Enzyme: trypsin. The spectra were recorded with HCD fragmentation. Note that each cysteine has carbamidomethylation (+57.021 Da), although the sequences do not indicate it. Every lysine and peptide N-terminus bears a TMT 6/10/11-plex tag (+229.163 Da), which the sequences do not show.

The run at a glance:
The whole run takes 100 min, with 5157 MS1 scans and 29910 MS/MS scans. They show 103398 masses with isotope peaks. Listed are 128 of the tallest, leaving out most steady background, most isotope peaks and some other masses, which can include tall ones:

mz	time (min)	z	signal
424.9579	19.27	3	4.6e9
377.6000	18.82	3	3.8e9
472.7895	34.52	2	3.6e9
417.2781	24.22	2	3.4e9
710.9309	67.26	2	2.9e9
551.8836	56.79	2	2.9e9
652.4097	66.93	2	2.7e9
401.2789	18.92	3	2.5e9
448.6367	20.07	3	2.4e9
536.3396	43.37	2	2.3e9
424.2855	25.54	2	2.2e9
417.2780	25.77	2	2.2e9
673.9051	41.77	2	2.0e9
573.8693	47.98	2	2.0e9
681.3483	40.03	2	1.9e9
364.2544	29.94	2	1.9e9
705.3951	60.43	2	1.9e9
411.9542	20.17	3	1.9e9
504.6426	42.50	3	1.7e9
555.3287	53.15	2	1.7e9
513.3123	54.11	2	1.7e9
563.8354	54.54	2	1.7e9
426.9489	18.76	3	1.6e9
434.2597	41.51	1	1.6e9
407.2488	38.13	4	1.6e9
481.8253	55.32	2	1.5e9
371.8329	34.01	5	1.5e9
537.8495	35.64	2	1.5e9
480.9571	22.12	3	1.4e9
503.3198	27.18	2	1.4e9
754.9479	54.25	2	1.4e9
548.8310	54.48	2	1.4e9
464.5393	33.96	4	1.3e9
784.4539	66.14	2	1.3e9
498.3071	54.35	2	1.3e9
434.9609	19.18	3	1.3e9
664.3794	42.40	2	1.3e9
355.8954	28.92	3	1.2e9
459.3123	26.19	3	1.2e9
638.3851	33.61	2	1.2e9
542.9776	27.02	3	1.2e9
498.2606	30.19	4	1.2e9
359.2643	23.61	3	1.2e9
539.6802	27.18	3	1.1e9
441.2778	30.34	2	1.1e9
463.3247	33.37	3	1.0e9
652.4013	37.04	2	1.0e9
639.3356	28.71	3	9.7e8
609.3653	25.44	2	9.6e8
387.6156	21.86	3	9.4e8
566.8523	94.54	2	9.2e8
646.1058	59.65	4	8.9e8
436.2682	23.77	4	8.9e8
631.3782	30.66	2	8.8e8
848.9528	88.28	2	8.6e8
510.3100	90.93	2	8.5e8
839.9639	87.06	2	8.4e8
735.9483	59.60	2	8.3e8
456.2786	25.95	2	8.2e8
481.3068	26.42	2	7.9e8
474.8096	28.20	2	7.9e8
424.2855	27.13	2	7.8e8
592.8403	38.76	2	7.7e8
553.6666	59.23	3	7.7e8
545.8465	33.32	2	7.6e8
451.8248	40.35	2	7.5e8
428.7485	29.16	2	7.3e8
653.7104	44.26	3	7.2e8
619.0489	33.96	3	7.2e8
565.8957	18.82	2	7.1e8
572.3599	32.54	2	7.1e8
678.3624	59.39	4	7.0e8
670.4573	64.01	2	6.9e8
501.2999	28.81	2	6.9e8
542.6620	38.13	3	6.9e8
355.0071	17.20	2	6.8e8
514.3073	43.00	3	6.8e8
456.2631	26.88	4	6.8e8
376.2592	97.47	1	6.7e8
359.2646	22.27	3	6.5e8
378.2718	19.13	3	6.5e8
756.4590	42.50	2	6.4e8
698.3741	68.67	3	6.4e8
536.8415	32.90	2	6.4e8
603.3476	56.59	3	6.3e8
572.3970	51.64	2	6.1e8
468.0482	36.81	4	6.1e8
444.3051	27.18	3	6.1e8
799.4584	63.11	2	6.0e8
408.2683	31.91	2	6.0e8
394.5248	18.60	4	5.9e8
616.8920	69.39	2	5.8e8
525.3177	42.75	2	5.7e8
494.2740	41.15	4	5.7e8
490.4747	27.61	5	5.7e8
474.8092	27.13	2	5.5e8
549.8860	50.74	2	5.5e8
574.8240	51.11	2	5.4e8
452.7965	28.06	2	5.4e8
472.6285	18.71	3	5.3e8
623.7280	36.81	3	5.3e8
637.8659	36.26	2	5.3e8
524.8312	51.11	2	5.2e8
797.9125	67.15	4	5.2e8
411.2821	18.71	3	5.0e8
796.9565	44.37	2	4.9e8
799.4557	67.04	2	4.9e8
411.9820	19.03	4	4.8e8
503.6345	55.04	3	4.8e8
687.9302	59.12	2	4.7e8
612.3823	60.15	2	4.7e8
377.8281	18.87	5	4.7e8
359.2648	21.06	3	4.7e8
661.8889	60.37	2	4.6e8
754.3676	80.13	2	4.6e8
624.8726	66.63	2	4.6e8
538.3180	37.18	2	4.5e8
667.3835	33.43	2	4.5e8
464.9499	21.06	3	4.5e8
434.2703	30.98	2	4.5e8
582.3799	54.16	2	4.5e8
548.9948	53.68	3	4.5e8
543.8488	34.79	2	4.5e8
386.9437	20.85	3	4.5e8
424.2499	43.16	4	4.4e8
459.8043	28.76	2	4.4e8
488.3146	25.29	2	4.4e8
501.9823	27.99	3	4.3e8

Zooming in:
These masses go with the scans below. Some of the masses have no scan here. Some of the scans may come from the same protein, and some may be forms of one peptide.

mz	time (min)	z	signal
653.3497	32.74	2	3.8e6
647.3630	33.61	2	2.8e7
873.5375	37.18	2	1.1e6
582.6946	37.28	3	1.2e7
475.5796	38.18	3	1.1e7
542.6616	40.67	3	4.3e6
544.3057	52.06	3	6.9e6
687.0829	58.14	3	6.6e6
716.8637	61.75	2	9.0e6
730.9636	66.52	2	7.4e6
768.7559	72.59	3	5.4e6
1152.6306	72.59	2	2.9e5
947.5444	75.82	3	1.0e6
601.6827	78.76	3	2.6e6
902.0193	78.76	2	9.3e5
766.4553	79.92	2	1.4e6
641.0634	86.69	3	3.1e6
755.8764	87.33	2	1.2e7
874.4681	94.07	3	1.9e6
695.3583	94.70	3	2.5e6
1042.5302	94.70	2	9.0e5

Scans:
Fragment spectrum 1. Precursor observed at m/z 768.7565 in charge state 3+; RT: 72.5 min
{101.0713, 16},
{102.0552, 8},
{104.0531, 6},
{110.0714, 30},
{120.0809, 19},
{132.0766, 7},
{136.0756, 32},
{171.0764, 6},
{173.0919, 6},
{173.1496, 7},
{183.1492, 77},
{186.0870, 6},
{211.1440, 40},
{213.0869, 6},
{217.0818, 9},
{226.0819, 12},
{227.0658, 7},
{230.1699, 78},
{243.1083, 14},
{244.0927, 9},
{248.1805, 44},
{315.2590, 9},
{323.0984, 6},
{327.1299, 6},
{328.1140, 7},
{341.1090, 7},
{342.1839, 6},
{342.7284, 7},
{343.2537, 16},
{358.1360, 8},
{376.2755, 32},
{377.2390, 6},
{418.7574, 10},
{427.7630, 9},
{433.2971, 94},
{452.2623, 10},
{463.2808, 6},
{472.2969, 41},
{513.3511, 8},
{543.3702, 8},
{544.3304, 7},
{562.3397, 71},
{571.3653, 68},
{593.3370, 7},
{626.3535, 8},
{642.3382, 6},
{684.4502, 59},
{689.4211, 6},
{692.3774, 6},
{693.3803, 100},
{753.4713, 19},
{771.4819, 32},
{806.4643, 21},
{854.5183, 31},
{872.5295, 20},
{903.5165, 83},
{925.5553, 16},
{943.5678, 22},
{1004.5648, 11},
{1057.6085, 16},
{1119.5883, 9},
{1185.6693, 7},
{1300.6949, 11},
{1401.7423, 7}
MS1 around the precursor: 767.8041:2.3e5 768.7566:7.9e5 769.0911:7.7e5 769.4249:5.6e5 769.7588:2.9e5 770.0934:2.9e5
Proposed sequence: LEVLSTANQDTPIMEGK
Reliability: high
Explained peaks:
y1+: 376.2755
y2+: 433.2971
y3+: 562.3397
y4+: 693.3803
y5+: 806.4643
y6+: 903.5165
y6++: 452.2623
y7+: 1004.5648
y8+: 1119.5883
b1+: 343.2537
b2+: 472.2969
b3+: 571.3653
b4+: 684.4502
b5+: 771.4819
b6+: 872.5295
b7+: 943.5678
b8+: 1057.6085
b9+: 1185.6693
b10+: 1300.6949
b11+: 1401.7423
y3-H2O+: 544.3304
b5-H2O+: 753.4713
b6-H2O+: 854.5183
b7-H2O+: 925.5553
a1+: 315.2590
a3+: 543.3702
internal TA: 173.0919
internal PI-CO: 183.1492
internal AN: 186.0870
internal PI: 211.1440
internal DT: 217.0818
internal NQ: 243.1083
internal QD: 244.0927
internal PIM: 342.1839
internal NQD: 358.1360
Imm-Q: 101.0713
Imm-E: 102.0552
Imm-M: 104.0531
tag ion: 230.1699

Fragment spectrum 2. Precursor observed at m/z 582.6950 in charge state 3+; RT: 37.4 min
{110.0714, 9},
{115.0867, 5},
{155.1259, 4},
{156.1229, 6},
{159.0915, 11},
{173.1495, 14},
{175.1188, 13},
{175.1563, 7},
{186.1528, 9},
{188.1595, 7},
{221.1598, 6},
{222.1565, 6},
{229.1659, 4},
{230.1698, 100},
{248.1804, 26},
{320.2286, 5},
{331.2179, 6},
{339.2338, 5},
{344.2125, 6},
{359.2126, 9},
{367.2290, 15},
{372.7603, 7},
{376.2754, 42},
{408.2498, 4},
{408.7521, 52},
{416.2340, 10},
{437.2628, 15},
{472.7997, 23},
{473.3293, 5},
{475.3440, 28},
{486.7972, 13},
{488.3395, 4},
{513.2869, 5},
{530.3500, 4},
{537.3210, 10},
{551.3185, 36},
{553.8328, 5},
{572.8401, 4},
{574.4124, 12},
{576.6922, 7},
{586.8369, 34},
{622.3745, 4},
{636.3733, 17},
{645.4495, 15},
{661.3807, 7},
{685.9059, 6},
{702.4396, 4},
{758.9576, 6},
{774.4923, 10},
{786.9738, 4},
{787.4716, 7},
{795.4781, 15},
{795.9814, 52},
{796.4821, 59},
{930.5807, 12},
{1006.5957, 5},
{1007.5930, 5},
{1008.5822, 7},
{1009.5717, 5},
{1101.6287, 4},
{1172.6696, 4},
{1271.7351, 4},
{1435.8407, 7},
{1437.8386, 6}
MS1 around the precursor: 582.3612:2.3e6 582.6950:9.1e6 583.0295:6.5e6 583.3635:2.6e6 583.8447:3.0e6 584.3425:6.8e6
Proposed sequence: NKDGVEAVVK
Reliability: high
Explained peaks:
y1+: 376.2754
y2+: 475.3440
y3+: 574.4124
y4+: 645.4495
y5+: 774.4923
y7+: 930.5807
b1+: 344.2125
b3++: 408.7521
b4++: 437.2628
b5++: 486.7972
b6+: 1101.6287
b6++: 551.3185
b7+: 1172.6696
b7++: 586.8369
b8+: 1271.7351
b8++: 636.3733
b9++: 685.9059
parent-H2O+++: 576.6922
tag ion: 230.1698

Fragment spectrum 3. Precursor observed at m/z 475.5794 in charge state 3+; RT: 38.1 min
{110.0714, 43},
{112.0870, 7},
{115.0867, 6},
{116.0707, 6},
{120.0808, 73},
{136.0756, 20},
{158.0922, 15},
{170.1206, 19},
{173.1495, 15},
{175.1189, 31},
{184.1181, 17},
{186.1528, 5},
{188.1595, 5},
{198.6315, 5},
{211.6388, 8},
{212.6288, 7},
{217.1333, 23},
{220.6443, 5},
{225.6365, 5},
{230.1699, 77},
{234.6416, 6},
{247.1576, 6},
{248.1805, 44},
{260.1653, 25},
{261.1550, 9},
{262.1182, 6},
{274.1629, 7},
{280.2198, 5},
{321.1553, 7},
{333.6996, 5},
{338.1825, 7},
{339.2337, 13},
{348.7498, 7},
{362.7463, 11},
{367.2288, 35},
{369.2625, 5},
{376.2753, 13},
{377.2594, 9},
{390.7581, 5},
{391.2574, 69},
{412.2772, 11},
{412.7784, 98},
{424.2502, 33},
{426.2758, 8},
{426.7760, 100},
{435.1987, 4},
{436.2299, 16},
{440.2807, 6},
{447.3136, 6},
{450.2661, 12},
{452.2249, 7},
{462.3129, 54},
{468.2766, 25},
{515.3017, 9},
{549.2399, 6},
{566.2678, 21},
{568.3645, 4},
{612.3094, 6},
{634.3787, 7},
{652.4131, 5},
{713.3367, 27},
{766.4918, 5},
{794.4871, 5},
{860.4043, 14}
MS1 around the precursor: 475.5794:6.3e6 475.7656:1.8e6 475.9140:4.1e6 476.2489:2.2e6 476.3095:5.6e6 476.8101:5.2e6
Proposed sequence: HTPFFNNYR
Reliability: high
Explained peaks:
y1+: 175.1189
y2+: 338.1825
y3+: 452.2249
y4+: 566.2678
y5+: 713.3367
y6+: 860.4043
b1+: 367.2288
b1++: 184.1181
b2+: 468.2766
b2++: 234.6416
y1-NH3+: 158.0922
y2-NH3+: 321.1553
y3-NH3+: 435.1987
y4-NH3+: 549.2399
b2-H2O+: 450.2661
b2-H2O++: 225.6365
b3-H2O++: 274.1629
a1+: 339.2337
a2+: 440.2807
Imm-H: 110.0714
Imm-R-NH3: 112.0870
Imm-F: 120.0808
Imm-Y: 136.0756
tag ion: 230.1699

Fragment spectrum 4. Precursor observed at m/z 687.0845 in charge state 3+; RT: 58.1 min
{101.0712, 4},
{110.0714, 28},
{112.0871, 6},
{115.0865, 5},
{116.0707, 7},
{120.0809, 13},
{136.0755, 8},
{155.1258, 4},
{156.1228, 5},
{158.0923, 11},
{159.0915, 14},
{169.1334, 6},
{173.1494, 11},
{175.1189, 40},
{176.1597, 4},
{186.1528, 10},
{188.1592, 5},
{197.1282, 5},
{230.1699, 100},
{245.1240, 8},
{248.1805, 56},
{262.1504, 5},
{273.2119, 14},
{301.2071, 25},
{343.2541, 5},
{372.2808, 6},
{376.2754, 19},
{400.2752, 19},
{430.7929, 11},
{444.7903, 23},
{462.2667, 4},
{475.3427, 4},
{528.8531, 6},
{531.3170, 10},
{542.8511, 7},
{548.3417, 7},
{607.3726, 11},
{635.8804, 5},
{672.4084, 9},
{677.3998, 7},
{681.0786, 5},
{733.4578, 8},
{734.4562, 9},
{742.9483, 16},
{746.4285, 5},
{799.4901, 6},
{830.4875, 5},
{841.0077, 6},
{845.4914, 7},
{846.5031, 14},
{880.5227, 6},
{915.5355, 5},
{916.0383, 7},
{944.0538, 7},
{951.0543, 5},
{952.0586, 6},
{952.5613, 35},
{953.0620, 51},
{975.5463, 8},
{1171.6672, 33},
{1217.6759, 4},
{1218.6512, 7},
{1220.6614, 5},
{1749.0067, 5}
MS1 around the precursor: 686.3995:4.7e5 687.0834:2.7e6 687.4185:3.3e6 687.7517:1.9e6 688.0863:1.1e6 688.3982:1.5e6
Proposed sequence: AVMKPVEGTILTVSR
Reliability: high
Explained peaks:
y1+: 175.1189
y2+: 262.1504
y4+: 462.2667
y8+: 846.5031
y9+: 975.5463
y11+: 1171.6672
y13++: 830.4875
b1+: 301.2071
b2+: 400.2752
b3+: 531.3170
b4++: 444.7903
b6++: 542.8511
b7++: 607.3726
b8++: 635.8804
b10++: 742.9483
b11++: 799.4901
y1-NH3+: 158.0923
y2-NH3+: 245.1240
b9-H2O++: 677.3998
b12-H2O++: 841.0077
a1+: 273.2119
a2+: 372.2808
parent-H2O+++: 681.0786
Imm-R-NH3: 112.0871
tag ion: 230.1699

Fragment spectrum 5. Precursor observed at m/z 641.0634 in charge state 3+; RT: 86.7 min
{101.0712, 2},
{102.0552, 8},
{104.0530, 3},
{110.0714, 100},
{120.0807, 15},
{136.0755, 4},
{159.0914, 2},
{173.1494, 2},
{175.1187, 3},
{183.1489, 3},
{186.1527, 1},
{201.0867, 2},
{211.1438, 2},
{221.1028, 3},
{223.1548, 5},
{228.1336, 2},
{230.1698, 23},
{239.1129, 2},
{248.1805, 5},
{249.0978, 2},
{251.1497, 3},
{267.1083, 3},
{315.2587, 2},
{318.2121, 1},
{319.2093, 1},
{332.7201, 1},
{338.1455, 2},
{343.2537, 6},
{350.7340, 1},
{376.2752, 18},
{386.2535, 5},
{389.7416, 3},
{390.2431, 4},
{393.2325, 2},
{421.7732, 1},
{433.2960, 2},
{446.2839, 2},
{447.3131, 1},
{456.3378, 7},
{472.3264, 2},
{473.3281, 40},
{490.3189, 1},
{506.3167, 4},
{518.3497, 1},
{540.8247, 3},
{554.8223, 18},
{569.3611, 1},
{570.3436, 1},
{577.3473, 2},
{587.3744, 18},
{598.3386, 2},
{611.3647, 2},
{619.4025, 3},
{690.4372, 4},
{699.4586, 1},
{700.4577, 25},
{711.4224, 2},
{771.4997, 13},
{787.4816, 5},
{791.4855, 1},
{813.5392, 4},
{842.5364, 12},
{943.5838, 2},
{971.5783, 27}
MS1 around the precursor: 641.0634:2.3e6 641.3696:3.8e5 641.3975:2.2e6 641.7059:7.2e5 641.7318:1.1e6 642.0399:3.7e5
Proposed sequence: LLMLAAEHILNPK
Reliability: high
Explained peaks:
y1+: 376.2752
y2+: 473.3281
y4++: 350.7340
y5+: 813.5392
b1+: 343.2537
b2+: 456.3378
b3+: 587.3744
b4+: 700.4577
b5+: 771.4997
b6+: 842.5364
b7+: 971.5783
b8++: 554.8223
b9++: 611.3647
y3-H2O+: 569.3611
y3-NH3+: 570.3436
a1+: 315.2587
a7+: 943.5838
internal AE: 201.0867
internal HI-CO: 223.1548
internal LN: 228.1336
internal EH-CO: 239.1129
internal EH-H2O: 249.0978
internal HI: 251.1497
internal EH: 267.1083
internal AEH: 338.1455
Imm-E: 102.0552
Imm-M: 104.0530
Imm-H: 110.0714
tag ion: 230.1698

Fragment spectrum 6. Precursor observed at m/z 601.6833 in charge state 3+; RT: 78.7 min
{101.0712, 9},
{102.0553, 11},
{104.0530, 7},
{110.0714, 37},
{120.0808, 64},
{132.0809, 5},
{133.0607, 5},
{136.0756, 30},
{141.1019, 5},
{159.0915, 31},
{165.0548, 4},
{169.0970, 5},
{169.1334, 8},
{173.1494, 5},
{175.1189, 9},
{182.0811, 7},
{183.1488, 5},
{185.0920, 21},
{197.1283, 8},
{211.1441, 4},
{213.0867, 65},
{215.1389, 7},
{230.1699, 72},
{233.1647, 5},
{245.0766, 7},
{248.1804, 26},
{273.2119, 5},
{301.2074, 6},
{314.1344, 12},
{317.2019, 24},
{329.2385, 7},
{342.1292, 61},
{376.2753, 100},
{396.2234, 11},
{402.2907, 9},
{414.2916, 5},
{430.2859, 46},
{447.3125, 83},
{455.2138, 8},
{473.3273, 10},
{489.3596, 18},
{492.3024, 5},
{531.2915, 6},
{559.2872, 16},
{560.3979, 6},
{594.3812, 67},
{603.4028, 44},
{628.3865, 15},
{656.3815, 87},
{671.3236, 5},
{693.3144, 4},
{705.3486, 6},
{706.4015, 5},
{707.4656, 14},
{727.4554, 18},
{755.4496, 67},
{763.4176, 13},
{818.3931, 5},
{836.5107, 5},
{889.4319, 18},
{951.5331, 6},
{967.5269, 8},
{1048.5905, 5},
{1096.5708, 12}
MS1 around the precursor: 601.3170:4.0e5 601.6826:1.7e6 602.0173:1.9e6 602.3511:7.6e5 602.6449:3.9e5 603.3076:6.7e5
Proposed sequence: SLPEVPDELFAK
Reliability: high
Explained peaks:
y1+: 376.2753
y2+: 447.3125
y3+: 594.3812
y4+: 707.4656
y5+: 836.5107
y6+: 951.5331
y7+: 1048.5905
b1+: 317.2019
b2+: 430.2859
b4+: 656.3815
b5+: 755.4496
b7+: 967.5269
b8+: 1096.5708
a2+: 402.2907
a4+: 628.3865
a5+: 727.4554
internal VP-CO: 169.1334
internal LP-CO: 183.1488
internal PD-CO: 185.0920
internal VP: 197.1283
internal LP: 211.1441
internal PD: 213.0867
internal DE: 245.0766
internal PDE: 342.1292
internal PDEL: 455.2138
Imm-E: 102.0553
Imm-F: 120.0808
tag ion: 230.1699

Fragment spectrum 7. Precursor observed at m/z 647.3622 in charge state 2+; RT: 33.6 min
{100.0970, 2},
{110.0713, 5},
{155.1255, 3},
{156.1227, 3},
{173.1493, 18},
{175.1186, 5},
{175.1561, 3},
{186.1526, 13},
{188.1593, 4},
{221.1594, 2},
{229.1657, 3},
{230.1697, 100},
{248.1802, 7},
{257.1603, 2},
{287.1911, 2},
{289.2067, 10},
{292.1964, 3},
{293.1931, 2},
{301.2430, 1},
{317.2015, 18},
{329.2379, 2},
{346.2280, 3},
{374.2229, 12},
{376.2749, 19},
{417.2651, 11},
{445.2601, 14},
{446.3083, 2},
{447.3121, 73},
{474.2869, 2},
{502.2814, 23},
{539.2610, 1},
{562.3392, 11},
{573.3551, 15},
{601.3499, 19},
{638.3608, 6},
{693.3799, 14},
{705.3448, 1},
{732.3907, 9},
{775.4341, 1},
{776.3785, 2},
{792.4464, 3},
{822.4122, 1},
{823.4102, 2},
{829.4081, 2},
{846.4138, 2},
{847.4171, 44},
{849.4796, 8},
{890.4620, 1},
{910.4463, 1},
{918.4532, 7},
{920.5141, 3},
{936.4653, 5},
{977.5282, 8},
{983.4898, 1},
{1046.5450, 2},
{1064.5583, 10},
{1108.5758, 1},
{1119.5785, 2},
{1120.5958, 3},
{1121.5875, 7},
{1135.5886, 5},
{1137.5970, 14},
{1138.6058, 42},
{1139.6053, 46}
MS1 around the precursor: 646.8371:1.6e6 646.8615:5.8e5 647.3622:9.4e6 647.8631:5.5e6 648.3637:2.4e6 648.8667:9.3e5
Proposed sequence: SGAGVMDAK
Reliability: high
Explained peaks:
y1+: 376.2749
y2+: 447.3121
y3+: 562.3392
y4+: 693.3799
y5+: 792.4464
y7+: 920.5141
y8+: 977.5282
b1+: 317.2015
b2+: 374.2229
b3+: 445.2601
b4+: 502.2814
b5+: 601.3499
b6+: 732.3907
b7+: 847.4171
b8+: 918.4532
b7-H2O+: 829.4081
a1+: 289.2067
a2+: 346.2280
a3+: 417.2651
a4+: 474.2869
a5+: 573.3551
a8+: 890.4620
parent-H2O++: 638.3608
tag ion: 230.1697

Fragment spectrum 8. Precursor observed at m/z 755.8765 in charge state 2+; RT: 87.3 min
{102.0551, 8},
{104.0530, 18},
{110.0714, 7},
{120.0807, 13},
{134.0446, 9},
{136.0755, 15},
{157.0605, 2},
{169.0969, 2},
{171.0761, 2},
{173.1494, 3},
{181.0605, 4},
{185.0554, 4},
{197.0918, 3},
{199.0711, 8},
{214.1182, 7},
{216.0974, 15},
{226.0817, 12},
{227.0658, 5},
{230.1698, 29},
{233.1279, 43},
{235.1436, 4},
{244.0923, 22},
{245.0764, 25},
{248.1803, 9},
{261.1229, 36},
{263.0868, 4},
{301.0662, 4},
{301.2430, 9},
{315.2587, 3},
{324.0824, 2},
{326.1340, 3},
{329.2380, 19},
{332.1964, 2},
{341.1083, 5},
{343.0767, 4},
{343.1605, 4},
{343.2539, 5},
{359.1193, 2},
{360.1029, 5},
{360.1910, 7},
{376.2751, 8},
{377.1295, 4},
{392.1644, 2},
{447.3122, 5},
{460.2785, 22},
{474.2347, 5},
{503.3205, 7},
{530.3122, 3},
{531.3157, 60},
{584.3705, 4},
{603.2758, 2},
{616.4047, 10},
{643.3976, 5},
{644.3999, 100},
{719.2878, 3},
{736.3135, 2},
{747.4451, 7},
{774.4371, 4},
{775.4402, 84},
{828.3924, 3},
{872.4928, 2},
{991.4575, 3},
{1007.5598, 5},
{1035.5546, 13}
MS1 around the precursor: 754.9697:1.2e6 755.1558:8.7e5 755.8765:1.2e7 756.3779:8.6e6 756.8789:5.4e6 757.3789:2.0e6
Proposed sequence: VMALMPYVNED
Reliability: high
Explained peaks:
y1+: 134.0446
y2+: 263.0868
y3+: 377.1295
y6+: 736.3135
b1+: 329.2380
b2+: 460.2785
b3+: 531.3157
b4+: 644.3999
b5+: 775.4402
b6+: 872.4928
b7+: 1035.5546
y2-H2O+: 245.0764
y3-H2O+: 359.1193
y3-NH3+: 360.1029
y6-NH3+: 719.2878
a1+: 301.2430
a3+: 503.3205
a4+: 616.4047
a5+: 747.4451
a7+: 1007.5598
internal VN: 214.1182
internal NE-CO: 216.0974
internal NE-H2O: 226.0817
internal PY-CO: 233.1279
internal NE: 244.0923
internal PY: 261.1229
internal VNE: 343.1605
internal PYV: 360.1910
internal MPY: 392.1644
internal PYVN: 474.2347
internal PYVNE: 603.2758
Imm-E: 102.0551
Imm-M: 104.0530
Imm-Y: 136.0755
tag ion: 230.1698

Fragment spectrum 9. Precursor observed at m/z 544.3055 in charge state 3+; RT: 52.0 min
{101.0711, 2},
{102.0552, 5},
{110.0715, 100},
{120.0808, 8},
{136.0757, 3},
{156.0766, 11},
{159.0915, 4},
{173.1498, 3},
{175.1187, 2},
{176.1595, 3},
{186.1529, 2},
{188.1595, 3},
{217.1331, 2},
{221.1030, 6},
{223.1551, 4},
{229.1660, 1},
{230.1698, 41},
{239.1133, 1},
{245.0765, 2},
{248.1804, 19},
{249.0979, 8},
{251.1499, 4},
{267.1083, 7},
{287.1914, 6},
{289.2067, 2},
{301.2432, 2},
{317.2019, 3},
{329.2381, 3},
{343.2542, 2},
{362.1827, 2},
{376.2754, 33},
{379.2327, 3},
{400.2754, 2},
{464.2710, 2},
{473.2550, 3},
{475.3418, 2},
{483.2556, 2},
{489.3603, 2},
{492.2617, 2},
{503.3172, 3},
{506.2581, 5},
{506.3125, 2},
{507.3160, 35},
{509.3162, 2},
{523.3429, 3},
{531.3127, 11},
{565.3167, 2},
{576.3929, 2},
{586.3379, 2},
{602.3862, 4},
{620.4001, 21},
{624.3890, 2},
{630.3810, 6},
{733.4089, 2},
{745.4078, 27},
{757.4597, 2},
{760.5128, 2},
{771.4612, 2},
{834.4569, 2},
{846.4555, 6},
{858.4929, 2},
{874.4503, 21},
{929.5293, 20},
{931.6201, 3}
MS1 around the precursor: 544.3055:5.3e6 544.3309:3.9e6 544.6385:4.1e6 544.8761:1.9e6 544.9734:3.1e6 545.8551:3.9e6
Proposed sequence: GPFVDEHLMK
Reliability: high
Explained peaks:
y1+: 376.2754
y2+: 507.3160
y3+: 620.4001
y4+: 757.4597
y4++: 379.2327
b1+: 287.1914
b3+: 531.3127
b4+: 630.3810
b5+: 745.4078
b6+: 874.4503
b7++: 506.2581
y3-H2O+: 602.3862
y6-H2O++: 492.2617
a3+: 503.3172
a6+: 846.4555
internal HL-CO: 223.1551
internal EH-CO: 239.1133
internal DE: 245.0765
internal EH-H2O: 249.0979
internal HL: 251.1499
internal EH: 267.1083
Imm-E: 102.0552
Imm-H: 110.0715
Imm-F: 120.0808
tag ion: 230.1698

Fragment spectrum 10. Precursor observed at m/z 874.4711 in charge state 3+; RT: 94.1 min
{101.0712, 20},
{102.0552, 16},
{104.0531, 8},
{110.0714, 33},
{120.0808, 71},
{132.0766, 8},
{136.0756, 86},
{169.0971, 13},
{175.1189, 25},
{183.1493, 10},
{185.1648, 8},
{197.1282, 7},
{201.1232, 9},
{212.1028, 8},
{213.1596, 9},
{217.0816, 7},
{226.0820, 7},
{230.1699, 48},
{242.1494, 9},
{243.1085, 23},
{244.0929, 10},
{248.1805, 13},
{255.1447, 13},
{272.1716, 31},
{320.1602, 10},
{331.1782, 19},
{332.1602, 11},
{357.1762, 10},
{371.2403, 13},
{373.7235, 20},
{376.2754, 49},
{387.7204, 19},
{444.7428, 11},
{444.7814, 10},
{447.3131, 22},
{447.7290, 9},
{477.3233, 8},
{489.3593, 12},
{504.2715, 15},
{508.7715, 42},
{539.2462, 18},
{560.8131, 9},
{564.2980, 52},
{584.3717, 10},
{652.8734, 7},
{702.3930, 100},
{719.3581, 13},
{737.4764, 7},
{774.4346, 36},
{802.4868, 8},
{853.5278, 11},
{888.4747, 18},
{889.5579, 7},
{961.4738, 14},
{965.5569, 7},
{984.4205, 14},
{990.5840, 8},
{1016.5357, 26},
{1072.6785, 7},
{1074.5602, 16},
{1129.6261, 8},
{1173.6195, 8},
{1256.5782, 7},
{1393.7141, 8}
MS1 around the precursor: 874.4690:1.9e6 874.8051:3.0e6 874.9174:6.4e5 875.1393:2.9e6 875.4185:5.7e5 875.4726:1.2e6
Proposed sequence: GYNPINQIVGYVLSGDPAYVPR
Reliability: high
Explained peaks:
y1+: 175.1189
y2+: 272.1716
y3+: 371.2403
y6+: 702.3930
y9+: 961.4738
y10+: 1074.5602
y11+: 1173.6195
y13+: 1393.7141
b3+: 564.2980
b5+: 774.4346
b6+: 888.4747
b7+: 1016.5357
b8+: 1129.6261
y2-NH3+: 255.1447
internal VGY: 320.1602
internal PAY: 332.1602
Imm-Q: 101.0712
Imm-Y: 136.0756
tag ion: 230.1699

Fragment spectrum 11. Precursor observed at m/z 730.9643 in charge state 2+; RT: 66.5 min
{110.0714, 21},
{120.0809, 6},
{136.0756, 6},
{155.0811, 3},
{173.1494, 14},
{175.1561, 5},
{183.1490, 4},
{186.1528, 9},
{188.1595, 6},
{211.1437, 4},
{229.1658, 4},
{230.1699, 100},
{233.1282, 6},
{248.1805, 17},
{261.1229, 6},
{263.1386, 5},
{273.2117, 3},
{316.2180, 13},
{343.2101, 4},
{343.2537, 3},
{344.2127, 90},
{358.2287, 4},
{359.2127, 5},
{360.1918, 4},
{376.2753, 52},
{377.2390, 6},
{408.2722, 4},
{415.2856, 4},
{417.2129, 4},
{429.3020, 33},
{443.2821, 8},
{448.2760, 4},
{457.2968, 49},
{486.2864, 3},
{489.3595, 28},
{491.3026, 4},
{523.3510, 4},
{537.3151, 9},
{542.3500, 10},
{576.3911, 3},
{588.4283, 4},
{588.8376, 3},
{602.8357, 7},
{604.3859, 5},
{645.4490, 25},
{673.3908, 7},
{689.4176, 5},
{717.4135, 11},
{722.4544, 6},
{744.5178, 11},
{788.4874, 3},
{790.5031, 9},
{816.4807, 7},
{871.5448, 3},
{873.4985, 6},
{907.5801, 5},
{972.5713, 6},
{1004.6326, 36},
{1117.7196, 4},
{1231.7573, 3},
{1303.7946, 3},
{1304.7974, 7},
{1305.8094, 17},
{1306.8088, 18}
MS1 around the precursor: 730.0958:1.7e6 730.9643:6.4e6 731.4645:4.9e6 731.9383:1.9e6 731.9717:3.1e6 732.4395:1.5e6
Proposed sequence: NLPYVGVLK
Reliability: high
Explained peaks:
y1+: 376.2753
y2+: 489.3595
y3+: 588.4283
y4+: 645.4490
y5+: 744.5178
y6+: 907.5801
y7+: 1004.6326
y8+: 1117.7196
b1+: 344.2127
b2+: 457.2968
b4+: 717.4135
b5+: 816.4807
b6+: 873.4985
b7+: 972.5713
a1+: 316.2180
a2+: 429.3020
a4+: 689.4176
a5+: 788.4874
parent-NH3++: 722.4544
internal LP-CO: 183.1490
internal LP: 211.1437
internal PY-CO: 233.1282
internal PY: 261.1229
internal YV: 263.1386
internal PYV: 360.1918
internal PYVG: 417.2129
Imm-Y: 136.0756
tag ion: 230.1699

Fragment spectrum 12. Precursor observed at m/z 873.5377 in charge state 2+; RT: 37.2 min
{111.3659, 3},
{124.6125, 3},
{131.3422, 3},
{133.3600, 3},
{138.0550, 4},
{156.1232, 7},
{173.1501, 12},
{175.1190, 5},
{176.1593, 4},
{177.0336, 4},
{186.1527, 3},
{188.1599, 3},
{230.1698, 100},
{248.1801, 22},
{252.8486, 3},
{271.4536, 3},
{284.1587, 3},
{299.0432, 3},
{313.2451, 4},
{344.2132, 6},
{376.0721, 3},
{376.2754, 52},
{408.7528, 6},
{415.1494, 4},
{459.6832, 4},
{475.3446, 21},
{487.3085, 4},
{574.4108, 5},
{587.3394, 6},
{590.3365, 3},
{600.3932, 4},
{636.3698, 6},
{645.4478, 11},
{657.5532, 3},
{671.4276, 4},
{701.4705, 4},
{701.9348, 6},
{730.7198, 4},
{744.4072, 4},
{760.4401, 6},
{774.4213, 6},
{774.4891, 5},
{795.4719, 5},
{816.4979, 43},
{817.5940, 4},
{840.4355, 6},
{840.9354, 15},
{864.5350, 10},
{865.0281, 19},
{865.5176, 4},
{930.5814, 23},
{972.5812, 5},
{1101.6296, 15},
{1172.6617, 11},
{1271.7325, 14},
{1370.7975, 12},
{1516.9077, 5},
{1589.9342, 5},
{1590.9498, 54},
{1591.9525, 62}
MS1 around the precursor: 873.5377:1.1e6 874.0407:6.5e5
The same neutral mass as scan 2, at another charge and at about the same time. The peaks in common include scan 2's b8+, b8++, y1+, y2+, y3+, y4+, y5+ and y7+.
Proposed sequence: NKDGVEAVVK
Reliability: high
Explained peaks:
y1+: 376.2754
y2+: 475.3446
y3+: 574.4108
y4+: 645.4478
y5+: 774.4891
y7+: 930.5814
y9++: 701.9348
b1+: 344.2132
b2+: 701.4705
b3+: 816.4979
b5+: 972.5812
b6+: 1101.6296
b7+: 1172.6617
b8+: 1271.7325
b8++: 636.3698
b9+: 1370.7975
parent-H2O++: 864.5350
parent-NH3++: 865.0281
tag ion: 230.1698

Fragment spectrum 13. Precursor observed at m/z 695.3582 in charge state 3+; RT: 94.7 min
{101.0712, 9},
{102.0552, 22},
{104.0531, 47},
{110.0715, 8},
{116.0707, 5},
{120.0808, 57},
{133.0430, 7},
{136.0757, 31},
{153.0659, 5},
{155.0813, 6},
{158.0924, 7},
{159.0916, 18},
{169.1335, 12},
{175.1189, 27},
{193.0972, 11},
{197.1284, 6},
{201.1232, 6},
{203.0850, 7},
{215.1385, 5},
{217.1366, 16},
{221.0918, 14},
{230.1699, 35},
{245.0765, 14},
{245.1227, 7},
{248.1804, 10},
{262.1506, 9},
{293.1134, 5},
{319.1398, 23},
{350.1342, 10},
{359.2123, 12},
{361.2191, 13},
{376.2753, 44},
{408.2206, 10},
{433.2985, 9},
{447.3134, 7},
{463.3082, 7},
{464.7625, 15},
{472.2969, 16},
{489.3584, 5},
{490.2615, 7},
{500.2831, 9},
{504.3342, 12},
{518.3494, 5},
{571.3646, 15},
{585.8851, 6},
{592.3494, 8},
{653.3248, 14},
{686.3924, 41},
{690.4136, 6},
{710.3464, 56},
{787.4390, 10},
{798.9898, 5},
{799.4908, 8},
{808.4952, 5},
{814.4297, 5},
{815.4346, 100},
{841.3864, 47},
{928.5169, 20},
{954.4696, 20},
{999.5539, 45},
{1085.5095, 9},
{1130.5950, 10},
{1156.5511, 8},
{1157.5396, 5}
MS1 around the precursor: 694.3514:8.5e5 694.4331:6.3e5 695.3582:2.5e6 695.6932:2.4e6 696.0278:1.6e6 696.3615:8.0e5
Proposed sequence: ELVDEIAMLMGYEVSR
Reliability: high
Explained peaks:
y1+: 175.1189
y2+: 262.1506
y3+: 361.2191
y4+: 490.2615
y5+: 653.3248
y6+: 710.3464
y7+: 841.3864
y8+: 954.4696
y9+: 1085.5095
y10+: 1156.5511
b1+: 359.2123
b2+: 472.2969
b3+: 571.3646
b4+: 686.3924
b5+: 815.4346
b6+: 928.5169
b7+: 999.5539
b8+: 1130.5950
y1-NH3+: 158.0924
y2-NH3+: 245.1227
a5+: 787.4390
internal GY-CO: 193.0972
internal AM: 203.0850
internal GY: 221.0918
internal DE: 245.0765
internal YE: 293.1134
internal GYE: 350.1342
Imm-E: 102.0552
Imm-M: 104.0531
Imm-Y: 136.0757
tag ion: 230.1699

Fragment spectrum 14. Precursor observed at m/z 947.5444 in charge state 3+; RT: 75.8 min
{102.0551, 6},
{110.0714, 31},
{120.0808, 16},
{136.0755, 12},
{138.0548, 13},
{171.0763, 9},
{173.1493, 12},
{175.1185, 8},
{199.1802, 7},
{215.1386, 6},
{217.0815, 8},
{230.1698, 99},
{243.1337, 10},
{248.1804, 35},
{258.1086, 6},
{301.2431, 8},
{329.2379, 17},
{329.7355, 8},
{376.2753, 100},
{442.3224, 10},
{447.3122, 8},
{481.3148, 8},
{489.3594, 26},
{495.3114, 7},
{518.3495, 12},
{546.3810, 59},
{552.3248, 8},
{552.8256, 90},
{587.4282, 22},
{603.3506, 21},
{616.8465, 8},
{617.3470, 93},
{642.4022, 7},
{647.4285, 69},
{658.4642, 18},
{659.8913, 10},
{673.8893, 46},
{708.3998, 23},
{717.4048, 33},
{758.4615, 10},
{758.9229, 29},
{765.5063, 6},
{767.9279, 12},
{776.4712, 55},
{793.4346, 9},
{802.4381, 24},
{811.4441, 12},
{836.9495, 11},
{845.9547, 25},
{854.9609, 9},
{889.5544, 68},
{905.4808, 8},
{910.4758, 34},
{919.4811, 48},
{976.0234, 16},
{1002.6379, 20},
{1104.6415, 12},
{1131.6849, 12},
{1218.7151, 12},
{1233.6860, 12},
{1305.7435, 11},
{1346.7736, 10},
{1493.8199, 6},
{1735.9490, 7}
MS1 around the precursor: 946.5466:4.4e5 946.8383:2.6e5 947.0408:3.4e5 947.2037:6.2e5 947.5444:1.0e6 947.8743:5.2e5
Proposed sequence: KAPSFDELSTSSEILETGIK at M+1
Reliability: fairly high
Explained peaks:
y1+: 376.2753
y2+: 489.3594
y3+: 546.3810
y4+: 647.4285
y5+: 776.4712
y6+: 889.5544
y7+: 1002.6379
y8+: 1131.6849
y9+: 1218.7151
y10+: 1305.7435
y12+: 1493.8199
y14+: 1735.9490
b1+: 587.4282
b2+: 658.4642
b2++: 329.7355
b5++: 495.3114
b6+: 1104.6415
b6++: 552.8256
b7+: 1233.6860
b7++: 617.3470
b8+: 1346.7736
b8++: 673.8893
b9++: 717.4048
b10++: 767.9279
b11++: 811.4441
b12++: 854.9609
b13++: 919.4811
b14++: 976.0234
y5-H2O+: 758.4615
b9-H2O++: 708.3998
b10-H2O++: 758.9229
b11-H2O++: 802.4381
b12-H2O++: 845.9547
b13-H2O++: 910.4758
internal EL-CO: 215.1386
internal SE: 217.0815
internal EL: 243.1337
Imm-E: 102.0551
Imm-F: 120.0808
tag ion: 230.1698

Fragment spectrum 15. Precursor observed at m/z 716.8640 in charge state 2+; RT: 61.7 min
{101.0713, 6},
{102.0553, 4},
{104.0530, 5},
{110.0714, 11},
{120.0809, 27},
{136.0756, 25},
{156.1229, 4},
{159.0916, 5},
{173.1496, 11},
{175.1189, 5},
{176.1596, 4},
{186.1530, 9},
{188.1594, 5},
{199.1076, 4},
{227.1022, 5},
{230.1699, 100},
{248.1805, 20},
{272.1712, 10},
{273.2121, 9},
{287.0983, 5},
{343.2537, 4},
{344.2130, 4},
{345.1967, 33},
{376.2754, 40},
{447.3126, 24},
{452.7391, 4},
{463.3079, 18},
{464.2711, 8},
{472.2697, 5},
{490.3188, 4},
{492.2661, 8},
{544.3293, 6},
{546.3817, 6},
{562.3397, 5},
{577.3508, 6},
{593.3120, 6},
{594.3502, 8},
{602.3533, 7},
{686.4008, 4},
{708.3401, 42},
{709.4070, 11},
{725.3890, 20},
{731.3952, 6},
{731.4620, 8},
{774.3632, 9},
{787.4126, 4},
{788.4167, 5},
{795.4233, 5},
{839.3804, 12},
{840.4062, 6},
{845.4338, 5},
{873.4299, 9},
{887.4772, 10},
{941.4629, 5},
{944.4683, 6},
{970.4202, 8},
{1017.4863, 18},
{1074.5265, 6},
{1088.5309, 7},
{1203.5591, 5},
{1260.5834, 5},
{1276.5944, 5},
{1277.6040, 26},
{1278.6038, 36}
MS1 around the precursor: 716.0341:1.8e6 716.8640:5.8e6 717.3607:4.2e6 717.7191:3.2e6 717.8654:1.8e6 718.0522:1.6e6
Proposed sequence: DFTDMMSK
Reliability: high
Explained peaks:
y1+: 376.2754
y2+: 463.3079
y3+: 594.3502
y4+: 725.3890
y6+: 941.4629
y7+: 1088.5309
b1+: 345.1967
b2+: 492.2661
b3+: 593.3120
b4+: 708.3401
b5+: 839.3804
b6+: 970.4202
a2+: 464.2711
Imm-M: 104.0530
Imm-F: 120.0809
tag ion: 230.1699

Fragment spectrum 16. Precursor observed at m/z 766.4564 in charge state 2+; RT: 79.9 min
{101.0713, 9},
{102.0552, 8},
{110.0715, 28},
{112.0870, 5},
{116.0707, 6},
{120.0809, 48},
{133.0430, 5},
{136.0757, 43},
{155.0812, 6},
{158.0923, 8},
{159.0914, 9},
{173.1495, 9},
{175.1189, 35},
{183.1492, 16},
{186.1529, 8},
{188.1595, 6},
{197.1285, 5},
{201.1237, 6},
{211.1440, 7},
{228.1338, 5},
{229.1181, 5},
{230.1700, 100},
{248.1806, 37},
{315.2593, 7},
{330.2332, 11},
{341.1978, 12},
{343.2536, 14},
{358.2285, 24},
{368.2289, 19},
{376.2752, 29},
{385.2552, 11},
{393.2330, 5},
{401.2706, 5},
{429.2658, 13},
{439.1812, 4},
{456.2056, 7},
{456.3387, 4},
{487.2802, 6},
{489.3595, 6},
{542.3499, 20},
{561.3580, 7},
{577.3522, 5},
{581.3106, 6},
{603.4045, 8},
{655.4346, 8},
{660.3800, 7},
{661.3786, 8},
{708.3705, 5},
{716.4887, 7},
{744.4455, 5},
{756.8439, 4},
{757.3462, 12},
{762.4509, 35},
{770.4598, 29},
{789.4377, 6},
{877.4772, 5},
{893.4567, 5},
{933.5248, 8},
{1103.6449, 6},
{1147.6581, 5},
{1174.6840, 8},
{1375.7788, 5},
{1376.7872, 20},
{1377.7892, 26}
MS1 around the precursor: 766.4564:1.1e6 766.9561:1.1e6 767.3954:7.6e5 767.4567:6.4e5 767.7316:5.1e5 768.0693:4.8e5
Proposed sequence: QALIDYLTPIR
Reliability: high
Explained peaks:
y1+: 175.1189
y3+: 385.2552
y6+: 762.4509
y7+: 877.4772
y9+: 1103.6449
y10+: 1174.6840
b1+: 358.2285
b2+: 429.2658
b3+: 542.3499
b4+: 655.4346
b5+: 770.4598
b6+: 933.5248
b8+: 1147.6581
y1-NH3+: 158.0923
y3-NH3+: 368.2289
y6-H2O+: 744.4455
a1+: 330.2332
a2+: 401.2706
Imm-Q: 101.0713
Imm-R-NH3: 112.0870
Imm-Y: 136.0757
tag ion: 230.1700

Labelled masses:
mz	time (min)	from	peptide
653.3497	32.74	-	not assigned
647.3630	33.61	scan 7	SGAGVMDAK
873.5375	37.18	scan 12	NKDGVEAVVK
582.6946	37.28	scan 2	NKDGVEAVVK
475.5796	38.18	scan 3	HTPFFNNYR
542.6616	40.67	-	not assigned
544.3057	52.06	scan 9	GPFVDEHLMK
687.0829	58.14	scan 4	AVMKPVEGTILTVSR
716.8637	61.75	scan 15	DFTDMMSK
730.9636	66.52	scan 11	NLPYVGVLK
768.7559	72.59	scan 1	LEVLSTANQDTPIMEGK
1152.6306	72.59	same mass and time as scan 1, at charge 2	LEVLSTANQDTPIMEGK
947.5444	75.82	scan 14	KAPSFDELSTSSEILETGIK at M+1
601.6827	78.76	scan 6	SLPEVPDELFAK
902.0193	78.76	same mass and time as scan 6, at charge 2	SLPEVPDELFAK
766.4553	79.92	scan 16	QALIDYLTPIR
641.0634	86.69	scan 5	LLMLAAEHILNPK
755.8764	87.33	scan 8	VMALMPYVNED
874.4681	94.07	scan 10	GYNPINQIVGYVLSGDPAYVPR
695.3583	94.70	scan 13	ELVDEIAMLMGYEVSR
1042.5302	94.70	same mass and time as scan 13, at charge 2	ELVDEIAMLMGYEVSR